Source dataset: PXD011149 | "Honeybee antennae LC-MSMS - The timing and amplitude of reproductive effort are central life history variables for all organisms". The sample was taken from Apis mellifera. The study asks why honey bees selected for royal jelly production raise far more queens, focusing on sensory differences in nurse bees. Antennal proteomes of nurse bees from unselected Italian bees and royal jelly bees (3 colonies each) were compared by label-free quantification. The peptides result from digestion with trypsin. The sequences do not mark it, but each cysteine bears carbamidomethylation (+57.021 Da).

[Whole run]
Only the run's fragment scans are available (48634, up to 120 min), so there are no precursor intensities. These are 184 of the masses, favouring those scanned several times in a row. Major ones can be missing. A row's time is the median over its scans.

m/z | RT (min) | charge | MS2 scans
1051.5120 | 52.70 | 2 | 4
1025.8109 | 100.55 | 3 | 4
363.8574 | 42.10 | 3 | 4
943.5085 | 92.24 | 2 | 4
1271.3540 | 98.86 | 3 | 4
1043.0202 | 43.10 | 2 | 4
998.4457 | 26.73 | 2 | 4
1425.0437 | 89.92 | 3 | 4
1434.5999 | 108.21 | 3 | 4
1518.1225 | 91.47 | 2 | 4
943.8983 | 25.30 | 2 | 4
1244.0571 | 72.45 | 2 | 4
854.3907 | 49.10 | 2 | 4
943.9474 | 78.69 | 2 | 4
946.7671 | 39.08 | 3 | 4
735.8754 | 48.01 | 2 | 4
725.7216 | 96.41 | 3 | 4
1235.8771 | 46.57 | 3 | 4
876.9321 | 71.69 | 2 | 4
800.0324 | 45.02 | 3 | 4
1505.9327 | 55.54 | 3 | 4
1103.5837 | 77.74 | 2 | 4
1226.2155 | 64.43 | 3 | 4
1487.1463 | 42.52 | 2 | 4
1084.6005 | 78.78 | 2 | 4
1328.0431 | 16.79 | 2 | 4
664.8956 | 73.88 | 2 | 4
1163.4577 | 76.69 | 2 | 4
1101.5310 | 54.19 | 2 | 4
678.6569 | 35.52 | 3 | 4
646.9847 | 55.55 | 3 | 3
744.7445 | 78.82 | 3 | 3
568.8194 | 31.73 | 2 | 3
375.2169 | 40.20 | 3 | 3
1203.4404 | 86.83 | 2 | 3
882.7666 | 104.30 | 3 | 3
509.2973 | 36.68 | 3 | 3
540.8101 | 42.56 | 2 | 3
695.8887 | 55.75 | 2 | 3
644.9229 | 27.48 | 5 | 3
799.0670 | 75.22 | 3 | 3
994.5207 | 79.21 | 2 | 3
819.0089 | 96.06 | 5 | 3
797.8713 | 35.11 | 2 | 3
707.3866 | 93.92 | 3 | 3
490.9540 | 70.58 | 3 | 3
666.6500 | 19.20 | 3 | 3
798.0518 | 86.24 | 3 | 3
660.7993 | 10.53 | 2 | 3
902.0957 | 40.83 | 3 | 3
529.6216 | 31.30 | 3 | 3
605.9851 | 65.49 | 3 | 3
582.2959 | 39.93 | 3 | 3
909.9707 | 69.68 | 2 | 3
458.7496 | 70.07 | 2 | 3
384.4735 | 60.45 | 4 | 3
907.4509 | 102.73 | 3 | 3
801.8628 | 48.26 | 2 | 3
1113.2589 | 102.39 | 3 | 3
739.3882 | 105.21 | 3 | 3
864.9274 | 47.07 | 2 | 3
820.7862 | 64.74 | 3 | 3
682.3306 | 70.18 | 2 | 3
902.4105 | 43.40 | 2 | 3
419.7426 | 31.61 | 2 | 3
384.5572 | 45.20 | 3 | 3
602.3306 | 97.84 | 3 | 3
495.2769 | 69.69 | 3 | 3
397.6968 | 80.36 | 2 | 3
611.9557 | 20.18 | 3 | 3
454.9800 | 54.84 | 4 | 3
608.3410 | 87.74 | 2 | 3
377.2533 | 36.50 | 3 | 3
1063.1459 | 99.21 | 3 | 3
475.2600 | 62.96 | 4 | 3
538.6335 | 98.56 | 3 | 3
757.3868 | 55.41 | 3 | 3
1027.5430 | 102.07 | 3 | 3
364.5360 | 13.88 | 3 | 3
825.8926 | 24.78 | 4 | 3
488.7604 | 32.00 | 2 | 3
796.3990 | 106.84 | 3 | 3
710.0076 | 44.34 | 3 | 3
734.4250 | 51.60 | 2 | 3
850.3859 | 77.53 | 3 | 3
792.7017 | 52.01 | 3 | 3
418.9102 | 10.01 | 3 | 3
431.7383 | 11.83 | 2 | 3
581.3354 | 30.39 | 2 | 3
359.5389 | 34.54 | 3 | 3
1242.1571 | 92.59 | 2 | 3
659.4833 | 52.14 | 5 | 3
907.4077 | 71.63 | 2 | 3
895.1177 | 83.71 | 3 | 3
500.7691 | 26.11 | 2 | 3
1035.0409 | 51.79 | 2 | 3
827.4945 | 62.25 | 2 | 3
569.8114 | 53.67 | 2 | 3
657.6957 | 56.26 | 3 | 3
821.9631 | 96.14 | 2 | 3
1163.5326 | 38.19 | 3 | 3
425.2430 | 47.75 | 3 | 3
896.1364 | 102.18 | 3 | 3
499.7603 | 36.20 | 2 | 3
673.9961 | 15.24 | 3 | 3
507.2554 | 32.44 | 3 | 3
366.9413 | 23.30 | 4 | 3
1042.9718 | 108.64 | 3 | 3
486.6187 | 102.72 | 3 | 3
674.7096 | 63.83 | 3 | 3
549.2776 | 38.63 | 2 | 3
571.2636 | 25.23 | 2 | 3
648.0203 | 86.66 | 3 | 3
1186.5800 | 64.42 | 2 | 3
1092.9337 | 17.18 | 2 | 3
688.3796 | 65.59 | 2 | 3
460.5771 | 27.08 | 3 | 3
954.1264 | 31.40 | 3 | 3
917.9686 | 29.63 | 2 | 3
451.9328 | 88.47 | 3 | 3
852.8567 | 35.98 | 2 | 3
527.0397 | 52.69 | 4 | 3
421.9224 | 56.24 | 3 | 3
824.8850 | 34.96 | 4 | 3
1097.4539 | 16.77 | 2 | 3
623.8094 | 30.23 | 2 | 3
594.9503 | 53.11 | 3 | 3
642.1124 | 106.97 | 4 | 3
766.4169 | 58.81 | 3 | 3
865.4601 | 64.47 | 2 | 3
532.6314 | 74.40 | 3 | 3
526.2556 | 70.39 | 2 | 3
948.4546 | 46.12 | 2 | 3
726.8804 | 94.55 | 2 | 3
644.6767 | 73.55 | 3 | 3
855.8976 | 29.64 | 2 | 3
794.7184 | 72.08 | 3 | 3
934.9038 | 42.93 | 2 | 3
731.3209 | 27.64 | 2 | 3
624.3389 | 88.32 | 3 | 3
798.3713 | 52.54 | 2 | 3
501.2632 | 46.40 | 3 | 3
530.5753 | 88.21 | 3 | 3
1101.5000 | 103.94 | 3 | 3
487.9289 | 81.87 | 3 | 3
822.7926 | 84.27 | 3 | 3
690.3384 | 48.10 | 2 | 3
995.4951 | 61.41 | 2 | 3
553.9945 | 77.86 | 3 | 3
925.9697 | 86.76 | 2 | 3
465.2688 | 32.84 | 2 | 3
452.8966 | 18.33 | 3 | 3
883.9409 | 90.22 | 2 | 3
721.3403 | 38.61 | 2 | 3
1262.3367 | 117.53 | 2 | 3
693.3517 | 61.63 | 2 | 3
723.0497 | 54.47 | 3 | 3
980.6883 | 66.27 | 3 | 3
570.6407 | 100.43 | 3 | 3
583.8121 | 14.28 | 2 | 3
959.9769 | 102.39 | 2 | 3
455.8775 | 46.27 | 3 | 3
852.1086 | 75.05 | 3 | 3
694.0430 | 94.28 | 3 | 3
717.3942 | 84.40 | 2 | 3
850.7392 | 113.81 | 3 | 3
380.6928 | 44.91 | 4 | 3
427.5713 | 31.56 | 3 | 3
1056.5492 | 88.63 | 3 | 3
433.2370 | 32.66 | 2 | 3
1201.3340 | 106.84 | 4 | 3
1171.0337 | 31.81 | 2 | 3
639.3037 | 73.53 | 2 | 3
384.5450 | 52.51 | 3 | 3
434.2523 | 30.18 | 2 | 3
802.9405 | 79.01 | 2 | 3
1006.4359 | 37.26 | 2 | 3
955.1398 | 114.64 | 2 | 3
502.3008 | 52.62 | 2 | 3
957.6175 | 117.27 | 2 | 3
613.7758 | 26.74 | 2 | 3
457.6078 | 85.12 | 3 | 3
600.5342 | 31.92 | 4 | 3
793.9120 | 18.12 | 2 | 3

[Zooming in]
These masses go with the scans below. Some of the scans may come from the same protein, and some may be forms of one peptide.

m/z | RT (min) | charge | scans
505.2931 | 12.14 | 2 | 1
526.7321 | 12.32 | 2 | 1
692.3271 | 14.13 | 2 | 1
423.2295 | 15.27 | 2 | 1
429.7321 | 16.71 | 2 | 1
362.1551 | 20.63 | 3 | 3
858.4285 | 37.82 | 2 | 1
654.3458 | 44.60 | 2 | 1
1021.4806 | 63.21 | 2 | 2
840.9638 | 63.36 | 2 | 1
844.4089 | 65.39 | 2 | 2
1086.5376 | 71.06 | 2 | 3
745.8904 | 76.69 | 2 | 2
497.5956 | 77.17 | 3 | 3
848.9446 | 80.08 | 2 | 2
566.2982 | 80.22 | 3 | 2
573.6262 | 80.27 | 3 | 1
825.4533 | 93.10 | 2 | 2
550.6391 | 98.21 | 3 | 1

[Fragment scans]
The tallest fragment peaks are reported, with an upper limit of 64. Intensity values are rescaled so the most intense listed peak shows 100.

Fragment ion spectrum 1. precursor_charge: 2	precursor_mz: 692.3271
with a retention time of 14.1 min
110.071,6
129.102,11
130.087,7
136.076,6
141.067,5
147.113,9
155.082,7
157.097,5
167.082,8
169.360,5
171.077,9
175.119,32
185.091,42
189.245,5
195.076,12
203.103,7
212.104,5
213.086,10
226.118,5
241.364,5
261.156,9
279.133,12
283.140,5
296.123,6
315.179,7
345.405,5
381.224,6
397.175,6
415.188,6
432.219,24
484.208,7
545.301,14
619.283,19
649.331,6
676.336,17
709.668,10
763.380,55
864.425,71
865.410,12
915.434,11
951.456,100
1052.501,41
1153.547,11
Best match: ETTTSTSMIQER (confident, 99%)
Assigned peaks: 175.119 is y1; 432.219 is y3; 545.301 is y4; 676.336 is y5; 763.380 is y6; 864.425 is y7; 951.456 is y8; 1052.501 is y9; 1153.547 is y10; 619.283 is y11-NH3 2+; 213.086 is b2-H2O; 415.188 is b4-H2O; 203.103 is a2

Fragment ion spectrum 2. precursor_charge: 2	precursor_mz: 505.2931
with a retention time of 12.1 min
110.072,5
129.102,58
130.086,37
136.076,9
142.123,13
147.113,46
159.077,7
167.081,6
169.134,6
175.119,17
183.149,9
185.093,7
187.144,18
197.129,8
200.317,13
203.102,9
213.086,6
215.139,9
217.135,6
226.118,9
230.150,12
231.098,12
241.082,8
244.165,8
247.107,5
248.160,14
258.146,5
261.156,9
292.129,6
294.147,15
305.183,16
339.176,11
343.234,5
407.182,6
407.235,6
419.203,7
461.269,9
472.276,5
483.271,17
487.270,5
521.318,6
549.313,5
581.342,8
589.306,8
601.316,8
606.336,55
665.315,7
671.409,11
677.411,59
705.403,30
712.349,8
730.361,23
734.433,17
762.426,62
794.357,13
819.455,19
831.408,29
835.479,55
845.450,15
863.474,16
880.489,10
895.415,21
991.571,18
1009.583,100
Best match: (-17.03)-QARPLGVGTK (confident, 99%)
Assigned peaks: 147.113 is y1; 248.160 is y2; 305.183 is y3; 461.269 is y5; 671.409 is y7; 339.176 is b3; 549.313 is b5; 606.336 is b6; 705.403 is b7; 762.426 is b8; 863.474 is b9; 129.102 is y1-H2O; 130.086 is y1-NH3; 230.150 is y2-H2O; 419.203 is b4-NH3; 589.306 is b6-NH3; 521.318 is a5; 677.411 is a7; 734.433 is a8; 835.479 is a9; 1009.583 is p; 258.146 is internal VGT

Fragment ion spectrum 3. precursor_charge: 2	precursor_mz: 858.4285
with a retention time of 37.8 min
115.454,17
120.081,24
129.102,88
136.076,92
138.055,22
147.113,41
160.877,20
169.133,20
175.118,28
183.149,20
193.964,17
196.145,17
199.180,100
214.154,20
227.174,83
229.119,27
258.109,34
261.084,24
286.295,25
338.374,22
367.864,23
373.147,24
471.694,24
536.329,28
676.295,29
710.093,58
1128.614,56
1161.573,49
Best match: unassigned

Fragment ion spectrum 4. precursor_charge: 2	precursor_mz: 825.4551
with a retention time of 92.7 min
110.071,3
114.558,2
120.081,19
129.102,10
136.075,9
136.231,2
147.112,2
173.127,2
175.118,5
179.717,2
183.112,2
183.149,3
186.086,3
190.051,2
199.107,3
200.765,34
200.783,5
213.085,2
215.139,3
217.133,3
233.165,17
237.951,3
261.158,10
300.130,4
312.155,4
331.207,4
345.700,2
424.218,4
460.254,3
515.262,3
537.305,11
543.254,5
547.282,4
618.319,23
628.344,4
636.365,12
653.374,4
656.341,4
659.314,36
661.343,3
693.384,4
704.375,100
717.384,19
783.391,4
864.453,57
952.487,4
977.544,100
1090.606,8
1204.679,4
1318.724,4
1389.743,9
Best match: LFANNILFVASEVGR (confident, 99%)
Assigned peaks: 175.118 is y1; 331.207 is y3; 460.254 is y4; 547.282 is y5; 618.319 is y6; 717.384 is y7; 864.453 is y8; 977.544 is y9; 1090.606 is y10; 1204.679 is y11; 1318.724 is y12; 1389.743 is y13; 261.158 is b2; 424.218 is y8-NH3 2+; 537.305 is y10-NH3 2+; 543.254 is b5-NH3; 656.341 is b6-NH3; 233.165 is a2; 186.086 is internal AN; 300.130 is internal ANN; 120.081 is imm(F)

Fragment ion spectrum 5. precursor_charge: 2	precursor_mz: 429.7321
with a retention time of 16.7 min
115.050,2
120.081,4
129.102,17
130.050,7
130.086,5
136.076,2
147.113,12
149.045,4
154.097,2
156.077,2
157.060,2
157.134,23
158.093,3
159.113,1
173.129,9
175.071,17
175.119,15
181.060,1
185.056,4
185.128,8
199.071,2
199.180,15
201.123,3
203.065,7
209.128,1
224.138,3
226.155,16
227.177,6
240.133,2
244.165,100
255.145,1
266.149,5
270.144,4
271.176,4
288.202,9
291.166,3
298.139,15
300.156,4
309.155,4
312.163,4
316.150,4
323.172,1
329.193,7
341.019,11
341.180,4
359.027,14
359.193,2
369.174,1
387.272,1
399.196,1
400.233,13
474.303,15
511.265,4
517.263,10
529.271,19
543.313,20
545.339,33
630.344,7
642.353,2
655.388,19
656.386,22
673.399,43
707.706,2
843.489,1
Best match: DSLLADPK (confident, 99%)
Assigned peaks: 147.113 is y1; 244.165 is y2; 359.193 is y3; 543.313 is y5; 203.065 is b2; 316.150 is b3; 129.102 is y1-H2O; 130.086 is y1-NH3; 226.155 is y2-H2O; 341.180 is y3-H2O; 185.056 is b2-H2O; 298.139 is b3-H2O; 175.071 is a2; 300.156 is internal LAD

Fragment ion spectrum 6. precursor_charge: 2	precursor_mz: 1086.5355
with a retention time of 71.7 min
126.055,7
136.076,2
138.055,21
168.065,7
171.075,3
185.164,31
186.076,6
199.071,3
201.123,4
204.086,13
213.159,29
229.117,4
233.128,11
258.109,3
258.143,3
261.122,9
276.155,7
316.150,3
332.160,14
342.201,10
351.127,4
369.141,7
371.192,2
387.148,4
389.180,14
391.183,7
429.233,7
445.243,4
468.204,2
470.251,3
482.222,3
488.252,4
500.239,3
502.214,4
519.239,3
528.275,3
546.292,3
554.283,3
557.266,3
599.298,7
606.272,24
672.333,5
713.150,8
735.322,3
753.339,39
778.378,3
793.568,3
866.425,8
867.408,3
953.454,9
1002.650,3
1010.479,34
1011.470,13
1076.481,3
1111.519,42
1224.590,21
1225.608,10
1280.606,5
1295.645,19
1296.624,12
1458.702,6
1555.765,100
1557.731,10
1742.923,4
Best match: LVESSTPYALTGSIFSQDEK (confident, 99%)
Assigned peaks: 276.155 is y2; 391.183 is y3; 519.239 is y4; 606.272 is y5; 753.339 is y6; 866.425 is y7; 953.454 is y8; 1010.479 is y9; 1111.519 is y10; 1295.645 is y12; 1458.702 is y13; 1555.765 is y14; 778.378 is y14 2+; 213.159 is b2; 342.201 is b3; 429.233 is b4; 258.143 is y2-H2O; 502.214 is y4-NH3; 735.322 is y6-H2O; 599.298 is b6-H2O; 185.164 is a2; 201.123 is internal SI; 229.117 is internal VE; 233.128 is internal PY-CO; 261.122 is internal PY; 316.150 is internal VES; 332.160 is internal PYA; 445.243 is internal PYAL; 546.292 is internal PYALT; 136.076 is imm(Y)

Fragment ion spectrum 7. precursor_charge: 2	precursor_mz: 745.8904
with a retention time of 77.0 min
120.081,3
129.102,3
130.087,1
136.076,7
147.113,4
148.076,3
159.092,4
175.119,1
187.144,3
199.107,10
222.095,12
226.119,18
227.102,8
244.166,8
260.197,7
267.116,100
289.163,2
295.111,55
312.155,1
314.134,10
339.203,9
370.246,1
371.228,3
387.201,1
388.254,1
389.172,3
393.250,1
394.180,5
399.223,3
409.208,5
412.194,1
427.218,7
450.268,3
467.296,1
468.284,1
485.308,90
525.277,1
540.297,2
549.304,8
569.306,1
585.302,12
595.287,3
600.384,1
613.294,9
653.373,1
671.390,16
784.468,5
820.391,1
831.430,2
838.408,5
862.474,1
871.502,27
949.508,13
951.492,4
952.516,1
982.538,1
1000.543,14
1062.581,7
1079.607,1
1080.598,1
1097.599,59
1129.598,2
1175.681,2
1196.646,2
Best match: MYVPESLWPQIK (confident, 99%)
Assigned peaks: 147.113 is y1; 260.197 is y2; 388.254 is y3; 485.308 is y4; 671.390 is y5; 784.468 is y6; 871.502 is y7; 1000.543 is y8; 1097.599 is y9; 549.304 is y9 2+; 295.111 is b2; 394.180 is b3; 820.391 is b7; 129.102 is y1-H2O; 130.087 is y1-NH3; 370.246 is y3-H2O; 371.228 is y3-NH3; 467.296 is y4-H2O; 468.284 is y4-NH3; 982.538 is y8-H2O; 540.297 is y9-H2O 2+; 267.116 is a2; 199.107 is internal PE-CO; 226.119 is internal PQ; 227.102 is internal PE; 314.134 is internal PES; 339.203 is internal PQI; 387.201 is internal SLW; 412.194 is internal WPQ; 427.218 is internal PESL; 613.294 is internal PESLW; 136.076 is imm(Y); 159.092 is imm(W)

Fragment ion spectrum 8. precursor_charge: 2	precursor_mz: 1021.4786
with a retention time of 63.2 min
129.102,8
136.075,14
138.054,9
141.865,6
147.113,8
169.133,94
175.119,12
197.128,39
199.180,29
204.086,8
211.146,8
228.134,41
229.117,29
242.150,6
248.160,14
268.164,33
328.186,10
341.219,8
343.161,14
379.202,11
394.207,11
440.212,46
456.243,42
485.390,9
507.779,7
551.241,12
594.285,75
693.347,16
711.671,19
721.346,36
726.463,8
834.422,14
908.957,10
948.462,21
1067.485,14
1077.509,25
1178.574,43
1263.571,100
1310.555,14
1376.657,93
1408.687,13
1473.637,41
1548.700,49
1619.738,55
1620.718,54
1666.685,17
Best match: IDVQIYQDDQMVSQMTK (confident, 99%)
Assigned peaks: 147.113 is y1; 248.160 is y2; 379.202 is y3; 594.285 is y5; 693.347 is y6; 1067.485 is y9; 1310.555 is y11; 1473.637 is y12; 229.117 is b2; 328.186 is b3; 456.243 is b4; 129.102 is y1-H2O; 341.219 is internal VQI; 343.161 is internal DVQ; 136.075 is imm(Y)
Another precursor seems to contribute: LIPVAGDIGEENLGLSSSDR (2+), giving 175.119 is y1; 551.241 is y5; 721.346 is y7; 1077.509 is y10; 1263.571 is y12; 1376.657 is y13; 1548.700 is y15; 1619.738 is y16

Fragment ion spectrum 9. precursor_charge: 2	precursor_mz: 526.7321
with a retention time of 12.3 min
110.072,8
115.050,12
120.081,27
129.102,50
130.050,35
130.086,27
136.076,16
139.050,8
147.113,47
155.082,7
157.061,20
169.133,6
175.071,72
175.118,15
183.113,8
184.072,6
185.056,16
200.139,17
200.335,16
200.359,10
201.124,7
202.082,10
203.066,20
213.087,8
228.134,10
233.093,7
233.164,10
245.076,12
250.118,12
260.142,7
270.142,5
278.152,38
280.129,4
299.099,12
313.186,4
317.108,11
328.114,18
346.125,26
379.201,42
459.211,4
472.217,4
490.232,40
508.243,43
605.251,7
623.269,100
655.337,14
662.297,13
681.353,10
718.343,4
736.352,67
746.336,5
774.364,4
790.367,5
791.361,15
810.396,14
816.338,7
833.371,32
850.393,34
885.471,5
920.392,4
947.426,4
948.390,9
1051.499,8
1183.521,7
Best match: DSNLDETMK (confident, 99%)
Assigned peaks: 147.113 is y1; 278.152 is y2; 379.201 is y3; 508.243 is y4; 623.269 is y5; 736.352 is y6; 850.393 is y7; 203.066 is b2; 317.108 is b3; 129.102 is y1-H2O; 130.086 is y1-NH3; 260.142 is y2-H2O; 490.232 is y4-H2O; 718.343 is y6-H2O; 833.371 is y7-NH3; 920.392 is y8-NH3; 185.056 is b2-H2O; 299.099 is b3-H2O; 175.071 is a2; 184.072 is internal SN-H2O; 200.139 is internal NL-CO; 202.082 is internal SN; 228.134 is internal NL; 233.093 is internal TM; 245.076 is internal DE; 328.114 is internal DET-H2O; 346.125 is internal DET

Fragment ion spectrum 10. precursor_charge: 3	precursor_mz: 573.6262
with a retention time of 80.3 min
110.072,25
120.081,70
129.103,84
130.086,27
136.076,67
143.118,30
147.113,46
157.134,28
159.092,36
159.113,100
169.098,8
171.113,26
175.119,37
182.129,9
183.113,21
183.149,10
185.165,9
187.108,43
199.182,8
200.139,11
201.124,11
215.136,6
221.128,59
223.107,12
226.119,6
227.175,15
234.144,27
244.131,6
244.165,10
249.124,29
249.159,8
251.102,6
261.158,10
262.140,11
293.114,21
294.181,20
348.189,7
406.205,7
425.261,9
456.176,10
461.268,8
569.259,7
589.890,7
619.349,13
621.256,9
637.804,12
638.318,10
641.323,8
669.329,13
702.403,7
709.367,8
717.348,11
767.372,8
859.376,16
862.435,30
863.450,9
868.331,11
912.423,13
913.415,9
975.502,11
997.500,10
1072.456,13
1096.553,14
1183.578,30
Best match: SVVSYSVDQLPLFDK with a sodium ion in place of a proton (+21.982 Da) (unlocalised) (probable, 90%)
Assigned peaks: 147.113 is y1; 262.140 is y2; 619.349 is y5; 997.500 is y8; 1096.553 is y9; 1183.578 is y10; 717.348 is y12 2+; 187.108 is b2; 859.376 is b8; 129.103 is y1-H2O; 130.086 is y1-NH3; 244.131 is y2-H2O; 169.098 is b2-H2O; 159.113 is a2; 120.081 is imm(F); 136.076 is imm(Y)

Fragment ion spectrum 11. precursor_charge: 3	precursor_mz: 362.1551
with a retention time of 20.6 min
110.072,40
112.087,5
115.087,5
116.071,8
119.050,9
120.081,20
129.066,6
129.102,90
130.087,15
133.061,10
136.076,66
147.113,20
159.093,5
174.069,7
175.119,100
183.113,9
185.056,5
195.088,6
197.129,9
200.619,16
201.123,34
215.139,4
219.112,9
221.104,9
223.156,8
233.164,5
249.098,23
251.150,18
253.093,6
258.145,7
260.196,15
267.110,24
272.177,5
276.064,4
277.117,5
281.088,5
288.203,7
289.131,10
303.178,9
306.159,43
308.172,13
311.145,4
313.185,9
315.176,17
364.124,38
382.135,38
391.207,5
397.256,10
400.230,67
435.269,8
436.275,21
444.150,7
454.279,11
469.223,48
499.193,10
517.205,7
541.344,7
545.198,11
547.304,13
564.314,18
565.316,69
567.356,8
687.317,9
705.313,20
Best match: EHDYAYMR (confident, 99%)
Assigned peaks: 175.119 is y1; 306.159 is y2; 469.223 is y3; 267.110 is b2; 382.135 is b3; 545.198 is b4; 289.131 is y2-NH3; 249.098 is b2-H2O; 364.124 is b3-H2O; 517.205 is a4; 110.072 is imm(H); 112.087 is imm(R-NH3); 136.076 is imm(Y)

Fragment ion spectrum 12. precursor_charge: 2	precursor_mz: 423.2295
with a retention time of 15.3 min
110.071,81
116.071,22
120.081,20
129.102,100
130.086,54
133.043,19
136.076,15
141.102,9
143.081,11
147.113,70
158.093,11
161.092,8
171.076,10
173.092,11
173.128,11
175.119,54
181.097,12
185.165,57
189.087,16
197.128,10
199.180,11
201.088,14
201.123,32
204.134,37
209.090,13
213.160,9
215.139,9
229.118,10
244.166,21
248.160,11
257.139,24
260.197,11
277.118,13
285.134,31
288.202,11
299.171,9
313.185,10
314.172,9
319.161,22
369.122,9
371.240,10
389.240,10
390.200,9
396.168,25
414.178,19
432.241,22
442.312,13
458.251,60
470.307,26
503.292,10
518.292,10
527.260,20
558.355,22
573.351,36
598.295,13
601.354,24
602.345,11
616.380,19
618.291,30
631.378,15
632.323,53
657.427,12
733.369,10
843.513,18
Best match: HFEIATK (probable, 95%)
Assigned peaks: 147.113 is y1; 248.160 is y2; 285.134 is b2; 414.178 is b3; 527.260 is b4; 598.295 is b5; 129.102 is y1-H2O; 130.086 is y1-NH3; 396.168 is b3-H2O; 257.139 is a2; 314.172 is internal EIA; 390.200 is internal FEI; 110.071 is imm(H); 120.081 is imm(F)

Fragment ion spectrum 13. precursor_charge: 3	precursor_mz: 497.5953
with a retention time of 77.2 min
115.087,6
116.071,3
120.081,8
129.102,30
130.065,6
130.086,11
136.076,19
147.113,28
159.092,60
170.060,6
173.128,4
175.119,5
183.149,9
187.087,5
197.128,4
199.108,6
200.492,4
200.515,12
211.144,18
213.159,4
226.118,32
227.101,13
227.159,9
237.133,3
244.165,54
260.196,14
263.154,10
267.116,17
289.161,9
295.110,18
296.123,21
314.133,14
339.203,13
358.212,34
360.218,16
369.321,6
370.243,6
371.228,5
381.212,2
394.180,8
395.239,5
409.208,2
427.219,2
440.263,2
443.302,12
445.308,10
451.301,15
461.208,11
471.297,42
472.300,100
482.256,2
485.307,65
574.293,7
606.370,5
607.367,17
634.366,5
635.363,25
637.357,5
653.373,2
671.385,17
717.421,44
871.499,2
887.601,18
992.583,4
Same neutral mass as scan 7, at another charge and at about the same time. Shared peaks include scan 7's b2, b3, y1, y2, y4, y5 and y7.
Best match: MYVPESLWPQIK (confident, 99%)
Assigned peaks: 147.113 is y1; 260.196 is y2; 485.307 is y4; 671.385 is y5; 871.499 is y7; 295.110 is b2; 394.180 is b3; 129.102 is y1-H2O; 130.086 is y1-NH3; 370.243 is y3-H2O; 371.228 is y3-NH3; 267.116 is a2; 296.123 is internal PES-H2O; 314.133 is internal PES; 339.203 is internal PQI; 427.219 is internal PESL; 136.076 is imm(Y); 159.092 is imm(W)

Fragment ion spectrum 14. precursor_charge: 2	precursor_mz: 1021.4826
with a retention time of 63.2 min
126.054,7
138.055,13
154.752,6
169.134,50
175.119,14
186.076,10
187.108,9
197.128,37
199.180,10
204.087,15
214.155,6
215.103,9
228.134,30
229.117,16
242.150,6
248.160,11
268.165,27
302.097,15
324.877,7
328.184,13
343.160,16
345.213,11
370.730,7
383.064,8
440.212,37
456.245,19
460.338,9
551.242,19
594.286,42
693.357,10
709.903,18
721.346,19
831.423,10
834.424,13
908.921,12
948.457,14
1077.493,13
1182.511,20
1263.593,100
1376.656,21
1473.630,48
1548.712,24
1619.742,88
The same precursor as scan 8 and at about the same time. The peaks in common include that scan's b2, b3, b4, y2, y5, y6 and y12.
Best match: IDVQIYQDDQMVSQMTK (confident, 99%)
Assigned peaks: 248.160 is y2; 594.286 is y5; 693.357 is y6; 1182.511 is y10; 1473.630 is y12; 229.117 is b2; 328.184 is b3; 456.245 is b4; 343.160 is internal DVQ
Another precursor seems to contribute: LIPVAGDIGEENLGLSSSDR (2+), giving 175.119 is y1; 551.242 is y5; 721.346 is y7; 834.424 is y8; 1376.656 is y13; 1548.712 is y15; 1619.742 is y16

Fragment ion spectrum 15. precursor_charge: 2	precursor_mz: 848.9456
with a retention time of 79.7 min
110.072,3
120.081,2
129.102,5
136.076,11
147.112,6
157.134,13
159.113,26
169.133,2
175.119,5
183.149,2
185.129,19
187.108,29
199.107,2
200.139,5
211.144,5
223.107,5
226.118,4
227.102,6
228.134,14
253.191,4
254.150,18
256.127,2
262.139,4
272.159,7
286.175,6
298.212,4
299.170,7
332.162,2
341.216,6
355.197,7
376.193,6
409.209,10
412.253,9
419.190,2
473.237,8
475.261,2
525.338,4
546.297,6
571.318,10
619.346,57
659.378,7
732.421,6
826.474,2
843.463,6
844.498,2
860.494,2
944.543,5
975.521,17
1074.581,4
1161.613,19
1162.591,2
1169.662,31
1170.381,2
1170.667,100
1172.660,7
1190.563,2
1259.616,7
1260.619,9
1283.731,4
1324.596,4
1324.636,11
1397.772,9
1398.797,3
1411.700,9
Compared with scan 10, this peptide measures about 21.98 Da lighter. The peaks in common include that scan's b2, y1, y2 and y5. Moved by the same mass: scan 10's y8 to 975.521, y9 to 1074.581, y10 to 1161.613.
Best match: SVVSYSVDQLPLFDK (confident, 99%)
Assigned peaks: 147.112 is y1; 262.139 is y2; 409.209 is y3; 619.346 is y5; 732.421 is y6; 860.494 is y7; 975.521 is y8; 1074.581 is y9; 1161.613 is y10; 1411.700 is y12; 187.108 is b2; 286.175 is b3; 129.102 is y1-H2O; 843.463 is y7-NH3; 355.197 is b4-H2O; 159.113 is a2; 473.237 is internal PLFD; 120.081 is imm(F); 136.076 is imm(Y)
Another precursor seems to contribute: AIINLPQTAILAVGSGR (2+), giving 175.119 is y1; 185.129 is b2; 298.212 is b3; 376.193 is y4; 412.253 is b4; 475.261 is y5; 525.338 is b5; 546.297 is y6; 659.378 is y7; 1169.662 is y12

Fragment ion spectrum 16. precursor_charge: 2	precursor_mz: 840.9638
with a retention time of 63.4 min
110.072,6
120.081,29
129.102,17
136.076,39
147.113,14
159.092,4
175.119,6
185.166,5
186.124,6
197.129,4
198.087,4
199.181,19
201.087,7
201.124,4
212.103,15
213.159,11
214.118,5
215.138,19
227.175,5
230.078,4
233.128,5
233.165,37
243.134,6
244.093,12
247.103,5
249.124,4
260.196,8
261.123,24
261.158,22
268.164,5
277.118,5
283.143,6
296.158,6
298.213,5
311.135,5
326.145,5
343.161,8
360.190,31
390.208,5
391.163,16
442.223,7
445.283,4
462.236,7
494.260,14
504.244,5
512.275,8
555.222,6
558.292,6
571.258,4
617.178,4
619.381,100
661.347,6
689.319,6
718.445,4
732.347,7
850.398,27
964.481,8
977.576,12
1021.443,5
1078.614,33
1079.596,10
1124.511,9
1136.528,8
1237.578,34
Best match: IFENVTGTTVPYVIK (confident, 99%)
Assigned peaks: 147.113 is y1; 260.196 is y2; 619.381 is y5; 718.445 is y6; 977.576 is y9; 1078.614 is y10; 261.158 is b2; 390.208 is b3; 504.244 is b4; 129.102 is y1-H2O; 233.165 is a2; 343.161 is internal ENV; 360.190 is internal VPY; 391.163 is internal FEN; 120.081 is imm(F); 136.076 is imm(Y)

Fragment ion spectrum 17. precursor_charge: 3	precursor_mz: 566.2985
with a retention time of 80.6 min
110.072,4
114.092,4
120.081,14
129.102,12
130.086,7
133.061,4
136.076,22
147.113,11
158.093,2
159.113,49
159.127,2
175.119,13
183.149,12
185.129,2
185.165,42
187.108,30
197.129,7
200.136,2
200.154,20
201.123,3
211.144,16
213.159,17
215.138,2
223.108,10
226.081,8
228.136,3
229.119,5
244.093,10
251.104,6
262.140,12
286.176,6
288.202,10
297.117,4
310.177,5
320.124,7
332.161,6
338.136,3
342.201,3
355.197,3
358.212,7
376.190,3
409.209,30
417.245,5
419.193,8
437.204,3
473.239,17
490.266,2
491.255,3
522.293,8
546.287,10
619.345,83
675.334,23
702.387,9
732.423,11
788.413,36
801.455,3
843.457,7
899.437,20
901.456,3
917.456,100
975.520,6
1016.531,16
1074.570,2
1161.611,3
Same neutral mass as scan 15, at another charge. Shared peaks include that scan's b3, y1, y2, y3, y5, y6, y8 and y10.
Best match: SVVSYSVDQLPLFDK (confident, 99%)
Assigned peaks: 147.113 is y1; 262.140 is y2; 409.209 is y3; 522.293 is y4; 619.345 is y5; 310.177 is y5 2+; 732.423 is y6; 975.520 is y8; 1161.611 is y10; 187.108 is b2; 286.176 is b3; 129.102 is y1-H2O; 130.086 is y1-NH3; 843.457 is y7-NH3; 355.197 is b4-H2O; 159.113 is a2; 320.124 is internal SYS-H2O; 338.136 is internal SYS; 358.212 is internal PLF; 376.190 is internal LFD; 437.204 is internal VSYS; 473.239 is internal PLFD; 120.081 is imm(F); 136.076 is imm(Y)

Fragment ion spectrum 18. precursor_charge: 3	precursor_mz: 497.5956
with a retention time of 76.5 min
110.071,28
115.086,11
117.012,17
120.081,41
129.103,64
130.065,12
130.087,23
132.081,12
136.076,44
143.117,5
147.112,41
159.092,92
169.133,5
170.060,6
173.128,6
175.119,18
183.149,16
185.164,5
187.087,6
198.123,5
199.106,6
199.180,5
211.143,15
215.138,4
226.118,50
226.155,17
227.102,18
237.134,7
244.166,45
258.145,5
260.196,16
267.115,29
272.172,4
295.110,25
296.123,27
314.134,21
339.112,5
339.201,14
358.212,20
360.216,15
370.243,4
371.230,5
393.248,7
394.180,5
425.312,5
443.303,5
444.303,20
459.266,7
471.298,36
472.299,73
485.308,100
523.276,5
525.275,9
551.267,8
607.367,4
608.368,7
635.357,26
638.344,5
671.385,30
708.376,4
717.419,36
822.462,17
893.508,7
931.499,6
The same precursor as scan 13. Shared peaks include scan 13's b2, b3, y1, y2, y4 and y5.
Best match: MYVPESLWPQIK (confident, 99%)
Assigned peaks: 147.112 is y1; 260.196 is y2; 485.308 is y4; 671.385 is y5; 295.110 is b2; 394.180 is b3; 129.103 is y1-H2O; 130.087 is y1-NH3; 370.243 is y3-H2O; 371.230 is y3-NH3; 267.115 is a2; 296.123 is internal PES-H2O; 314.134 is internal PES; 339.201 is internal PQI; 136.076 is imm(Y); 159.092 is imm(W)

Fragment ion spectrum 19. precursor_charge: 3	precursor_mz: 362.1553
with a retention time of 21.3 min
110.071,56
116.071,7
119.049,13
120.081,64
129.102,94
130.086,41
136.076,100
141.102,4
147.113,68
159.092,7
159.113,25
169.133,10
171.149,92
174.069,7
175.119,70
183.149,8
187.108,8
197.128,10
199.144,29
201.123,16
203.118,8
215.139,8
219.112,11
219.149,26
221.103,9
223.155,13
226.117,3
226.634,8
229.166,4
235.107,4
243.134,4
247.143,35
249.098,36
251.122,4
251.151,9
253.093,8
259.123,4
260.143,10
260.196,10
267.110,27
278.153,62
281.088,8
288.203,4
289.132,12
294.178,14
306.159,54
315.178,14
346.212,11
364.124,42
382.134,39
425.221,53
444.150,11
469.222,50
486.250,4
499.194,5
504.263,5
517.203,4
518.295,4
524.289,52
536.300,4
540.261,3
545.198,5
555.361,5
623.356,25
Same precursor as scan 11. Shared peaks include scan 11's b2, b3, b4, y1, y2 and y3.
Best match: EHDYAYMR (confident, 99%)
Assigned peaks: 175.119 is y1; 306.159 is y2; 469.222 is y3; 540.261 is y4; 267.110 is b2; 382.134 is b3; 545.198 is b4; 289.132 is y2-NH3; 249.098 is b2-H2O; 364.124 is b3-H2O; 517.203 is a4; 110.071 is imm(H); 136.076 is imm(Y)

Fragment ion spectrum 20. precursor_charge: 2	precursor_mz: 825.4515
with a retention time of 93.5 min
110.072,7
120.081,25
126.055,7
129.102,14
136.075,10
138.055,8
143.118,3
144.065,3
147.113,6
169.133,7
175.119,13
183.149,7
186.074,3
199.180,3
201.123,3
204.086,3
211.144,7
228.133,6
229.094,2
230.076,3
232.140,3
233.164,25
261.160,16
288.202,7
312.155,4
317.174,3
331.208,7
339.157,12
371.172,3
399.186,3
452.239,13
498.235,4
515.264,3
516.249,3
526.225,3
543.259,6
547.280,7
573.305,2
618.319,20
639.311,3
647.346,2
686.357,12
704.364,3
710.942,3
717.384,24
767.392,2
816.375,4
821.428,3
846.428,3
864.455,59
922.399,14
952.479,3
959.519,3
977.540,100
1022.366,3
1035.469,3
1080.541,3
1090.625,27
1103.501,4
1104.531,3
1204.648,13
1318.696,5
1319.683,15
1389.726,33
The same precursor as scan 4. Recurring here: scan 4's y5, y6, y7, y8, y9, y10, y12 and y13.
Best match: LFANNILFVASEVGR (confident, 99%)
Assigned peaks: 175.119 is y1; 232.140 is y2; 331.208 is y3; 547.280 is y5; 618.319 is y6; 717.384 is y7; 864.455 is y8; 977.540 is y9; 1090.625 is y10; 1204.648 is y11; 1318.696 is y12; 1389.726 is y13; 261.160 is b2; 1319.683 is b12; 959.519 is y9-H2O; 543.259 is b5-NH3; 233.164 is a2; 228.133 is internal NI; 229.094 is internal NN; 120.081 is imm(F)

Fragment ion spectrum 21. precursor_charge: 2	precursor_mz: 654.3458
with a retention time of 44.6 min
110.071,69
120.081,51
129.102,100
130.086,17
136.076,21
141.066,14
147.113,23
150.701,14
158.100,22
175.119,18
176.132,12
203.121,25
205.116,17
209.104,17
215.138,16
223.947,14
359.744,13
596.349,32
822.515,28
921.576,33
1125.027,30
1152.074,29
Best match: no reliable match

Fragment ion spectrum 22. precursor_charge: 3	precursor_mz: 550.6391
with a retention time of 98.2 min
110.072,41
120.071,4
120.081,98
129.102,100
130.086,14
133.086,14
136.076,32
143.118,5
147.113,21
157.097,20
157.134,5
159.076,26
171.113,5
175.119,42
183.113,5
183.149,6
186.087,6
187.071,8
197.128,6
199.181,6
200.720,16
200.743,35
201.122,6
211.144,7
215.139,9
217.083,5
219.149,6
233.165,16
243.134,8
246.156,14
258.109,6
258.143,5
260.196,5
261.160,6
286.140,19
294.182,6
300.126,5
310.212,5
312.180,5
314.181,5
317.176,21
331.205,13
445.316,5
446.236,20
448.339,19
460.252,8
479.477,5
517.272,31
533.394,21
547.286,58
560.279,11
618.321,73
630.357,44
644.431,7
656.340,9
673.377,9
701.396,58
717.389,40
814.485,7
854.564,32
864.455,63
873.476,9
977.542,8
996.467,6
Same neutral mass as scan 4, in a different charge state, but 5 min later. Recurring here: that scan's y1, y3, y4, y5, y6, y7, y8 and y9.
Best match: LFANNILFVASEVGR (confident, 99%)
Assigned peaks: 175.119 is y1; 331.205 is y3; 460.252 is y4; 547.286 is y5; 618.321 is y6; 717.389 is y7; 864.455 is y8; 977.542 is y9; 261.160 is b2; 446.236 is b4; 560.279 is b5; 673.377 is b6; 314.181 is b3-H2O; 656.340 is b6-NH3; 233.165 is a2; 258.143 is internal VAS; 286.140 is internal EVG; 120.081 is imm(F)

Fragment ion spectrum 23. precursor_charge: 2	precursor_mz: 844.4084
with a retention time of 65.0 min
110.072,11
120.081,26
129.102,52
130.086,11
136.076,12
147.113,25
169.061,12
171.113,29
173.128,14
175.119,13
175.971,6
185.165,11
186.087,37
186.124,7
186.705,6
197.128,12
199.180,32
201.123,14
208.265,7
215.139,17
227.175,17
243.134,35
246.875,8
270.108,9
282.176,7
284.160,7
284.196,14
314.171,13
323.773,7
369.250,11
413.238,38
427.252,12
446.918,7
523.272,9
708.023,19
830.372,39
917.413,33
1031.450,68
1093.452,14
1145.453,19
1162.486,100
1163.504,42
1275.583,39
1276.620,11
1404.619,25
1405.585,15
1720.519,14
Best match: VAIEIMNSGYSFGSGR (confident, 99%)
Assigned peaks: 175.119 is y1; 523.272 is y5; 830.372 is y8; 917.413 is y9; 1031.450 is y10; 1162.486 is y11; 1275.583 is y12; 1404.619 is y13; 171.113 is b2; 284.196 is b3; 413.238 is b4; 1145.453 is y11-NH3; 215.139 is internal IE-CO; 243.134 is internal IE; 314.171 is internal AIE; 427.252 is internal AIEI; 120.081 is imm(F); 136.076 is imm(Y)

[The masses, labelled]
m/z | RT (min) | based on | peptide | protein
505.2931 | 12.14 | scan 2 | (-17.03)-QARPLGVGTK | ATP synthase subunit gamma (A0A7M7RBY2)
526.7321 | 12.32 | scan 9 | DSNLDETMK | Multifunctional fusion protein (A0A7M7GYT3)
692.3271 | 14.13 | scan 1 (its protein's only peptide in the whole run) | ETTTSTSMIQER | Uncharacterized protein LOC551617 (A0A7M7GZ60) (rests on one peptide)
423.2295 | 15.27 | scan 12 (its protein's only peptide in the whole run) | HFEIATK | Cytochrome b-c1 complex subunit 10 (A0A7M6UWS6) (rests on one peptide)
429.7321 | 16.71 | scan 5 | DSLLADPK | ATP synthase subunit gamma (A0A7M7RBY2)
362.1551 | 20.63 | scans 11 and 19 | EHDYAYMR | Multifunctional fusion protein (A0A7M7GYT3)
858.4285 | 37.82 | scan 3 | not assigned | -
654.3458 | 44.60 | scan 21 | not assigned | -
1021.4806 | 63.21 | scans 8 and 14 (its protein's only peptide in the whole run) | IDVQIYQDDQMVSQMTK | Uncharacterized protein LOC552366 (A0A7M7IT76) (rests on one peptide)
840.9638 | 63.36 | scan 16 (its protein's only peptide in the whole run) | IFENVTGTTVPYVIK | UDP-glucose 4-epimerase (A0A7M7R3P6) (rests on one peptide)
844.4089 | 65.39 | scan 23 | VAIEIMNSGYSFGSGR | ATP synthase subunit gamma (A0A7M7RBY2)
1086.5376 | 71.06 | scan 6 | LVESSTPYALTGSIFSQDEK | Multifunctional fusion protein (A0A7M7GYT3)
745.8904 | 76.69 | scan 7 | MYVPESLWPQIK | Multifunctional fusion protein (A0A7M7GYT3)
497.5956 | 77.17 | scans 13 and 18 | MYVPESLWPQIK | Multifunctional fusion protein (A0A7M7GYT3)
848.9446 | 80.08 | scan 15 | SVVSYSVDQLPLFDK | ATP synthase subunit gamma (A0A7M7RBY2)
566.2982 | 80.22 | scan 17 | SVVSYSVDQLPLFDK | ATP synthase subunit gamma (A0A7M7RBY2)
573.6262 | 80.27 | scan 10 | SVVSYSVDQLPLFDK plus a sodium ion in place of a proton (+21.982 Da), site not determined | ATP synthase subunit gamma (A0A7M7RBY2)
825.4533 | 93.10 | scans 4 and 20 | LFANNILFVASEVGR | ATP synthase subunit gamma (A0A7M7RBY2)
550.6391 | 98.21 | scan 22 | LFANNILFVASEVGR | ATP synthase subunit gamma (A0A7M7RBY2)

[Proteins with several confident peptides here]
- Scans 2, 4, 5, 10, 15, 17, 20, 22 and 23: 5 peptides of ATP synthase subunit gamma (552699, A0A7M7RBY2). These scans cover residues 63-72, 114-121, 142-156, 167-182 and 190-204 of its 296 residues.
- Scans 6, 7, 9, 11, 13, 18 and 19: 4 peptides of Multifunctional fusion protein (LOC551113, A0A7M7GYT3). These scans cover residues 358-369, 463-491 and 559-566 of its 567 residues.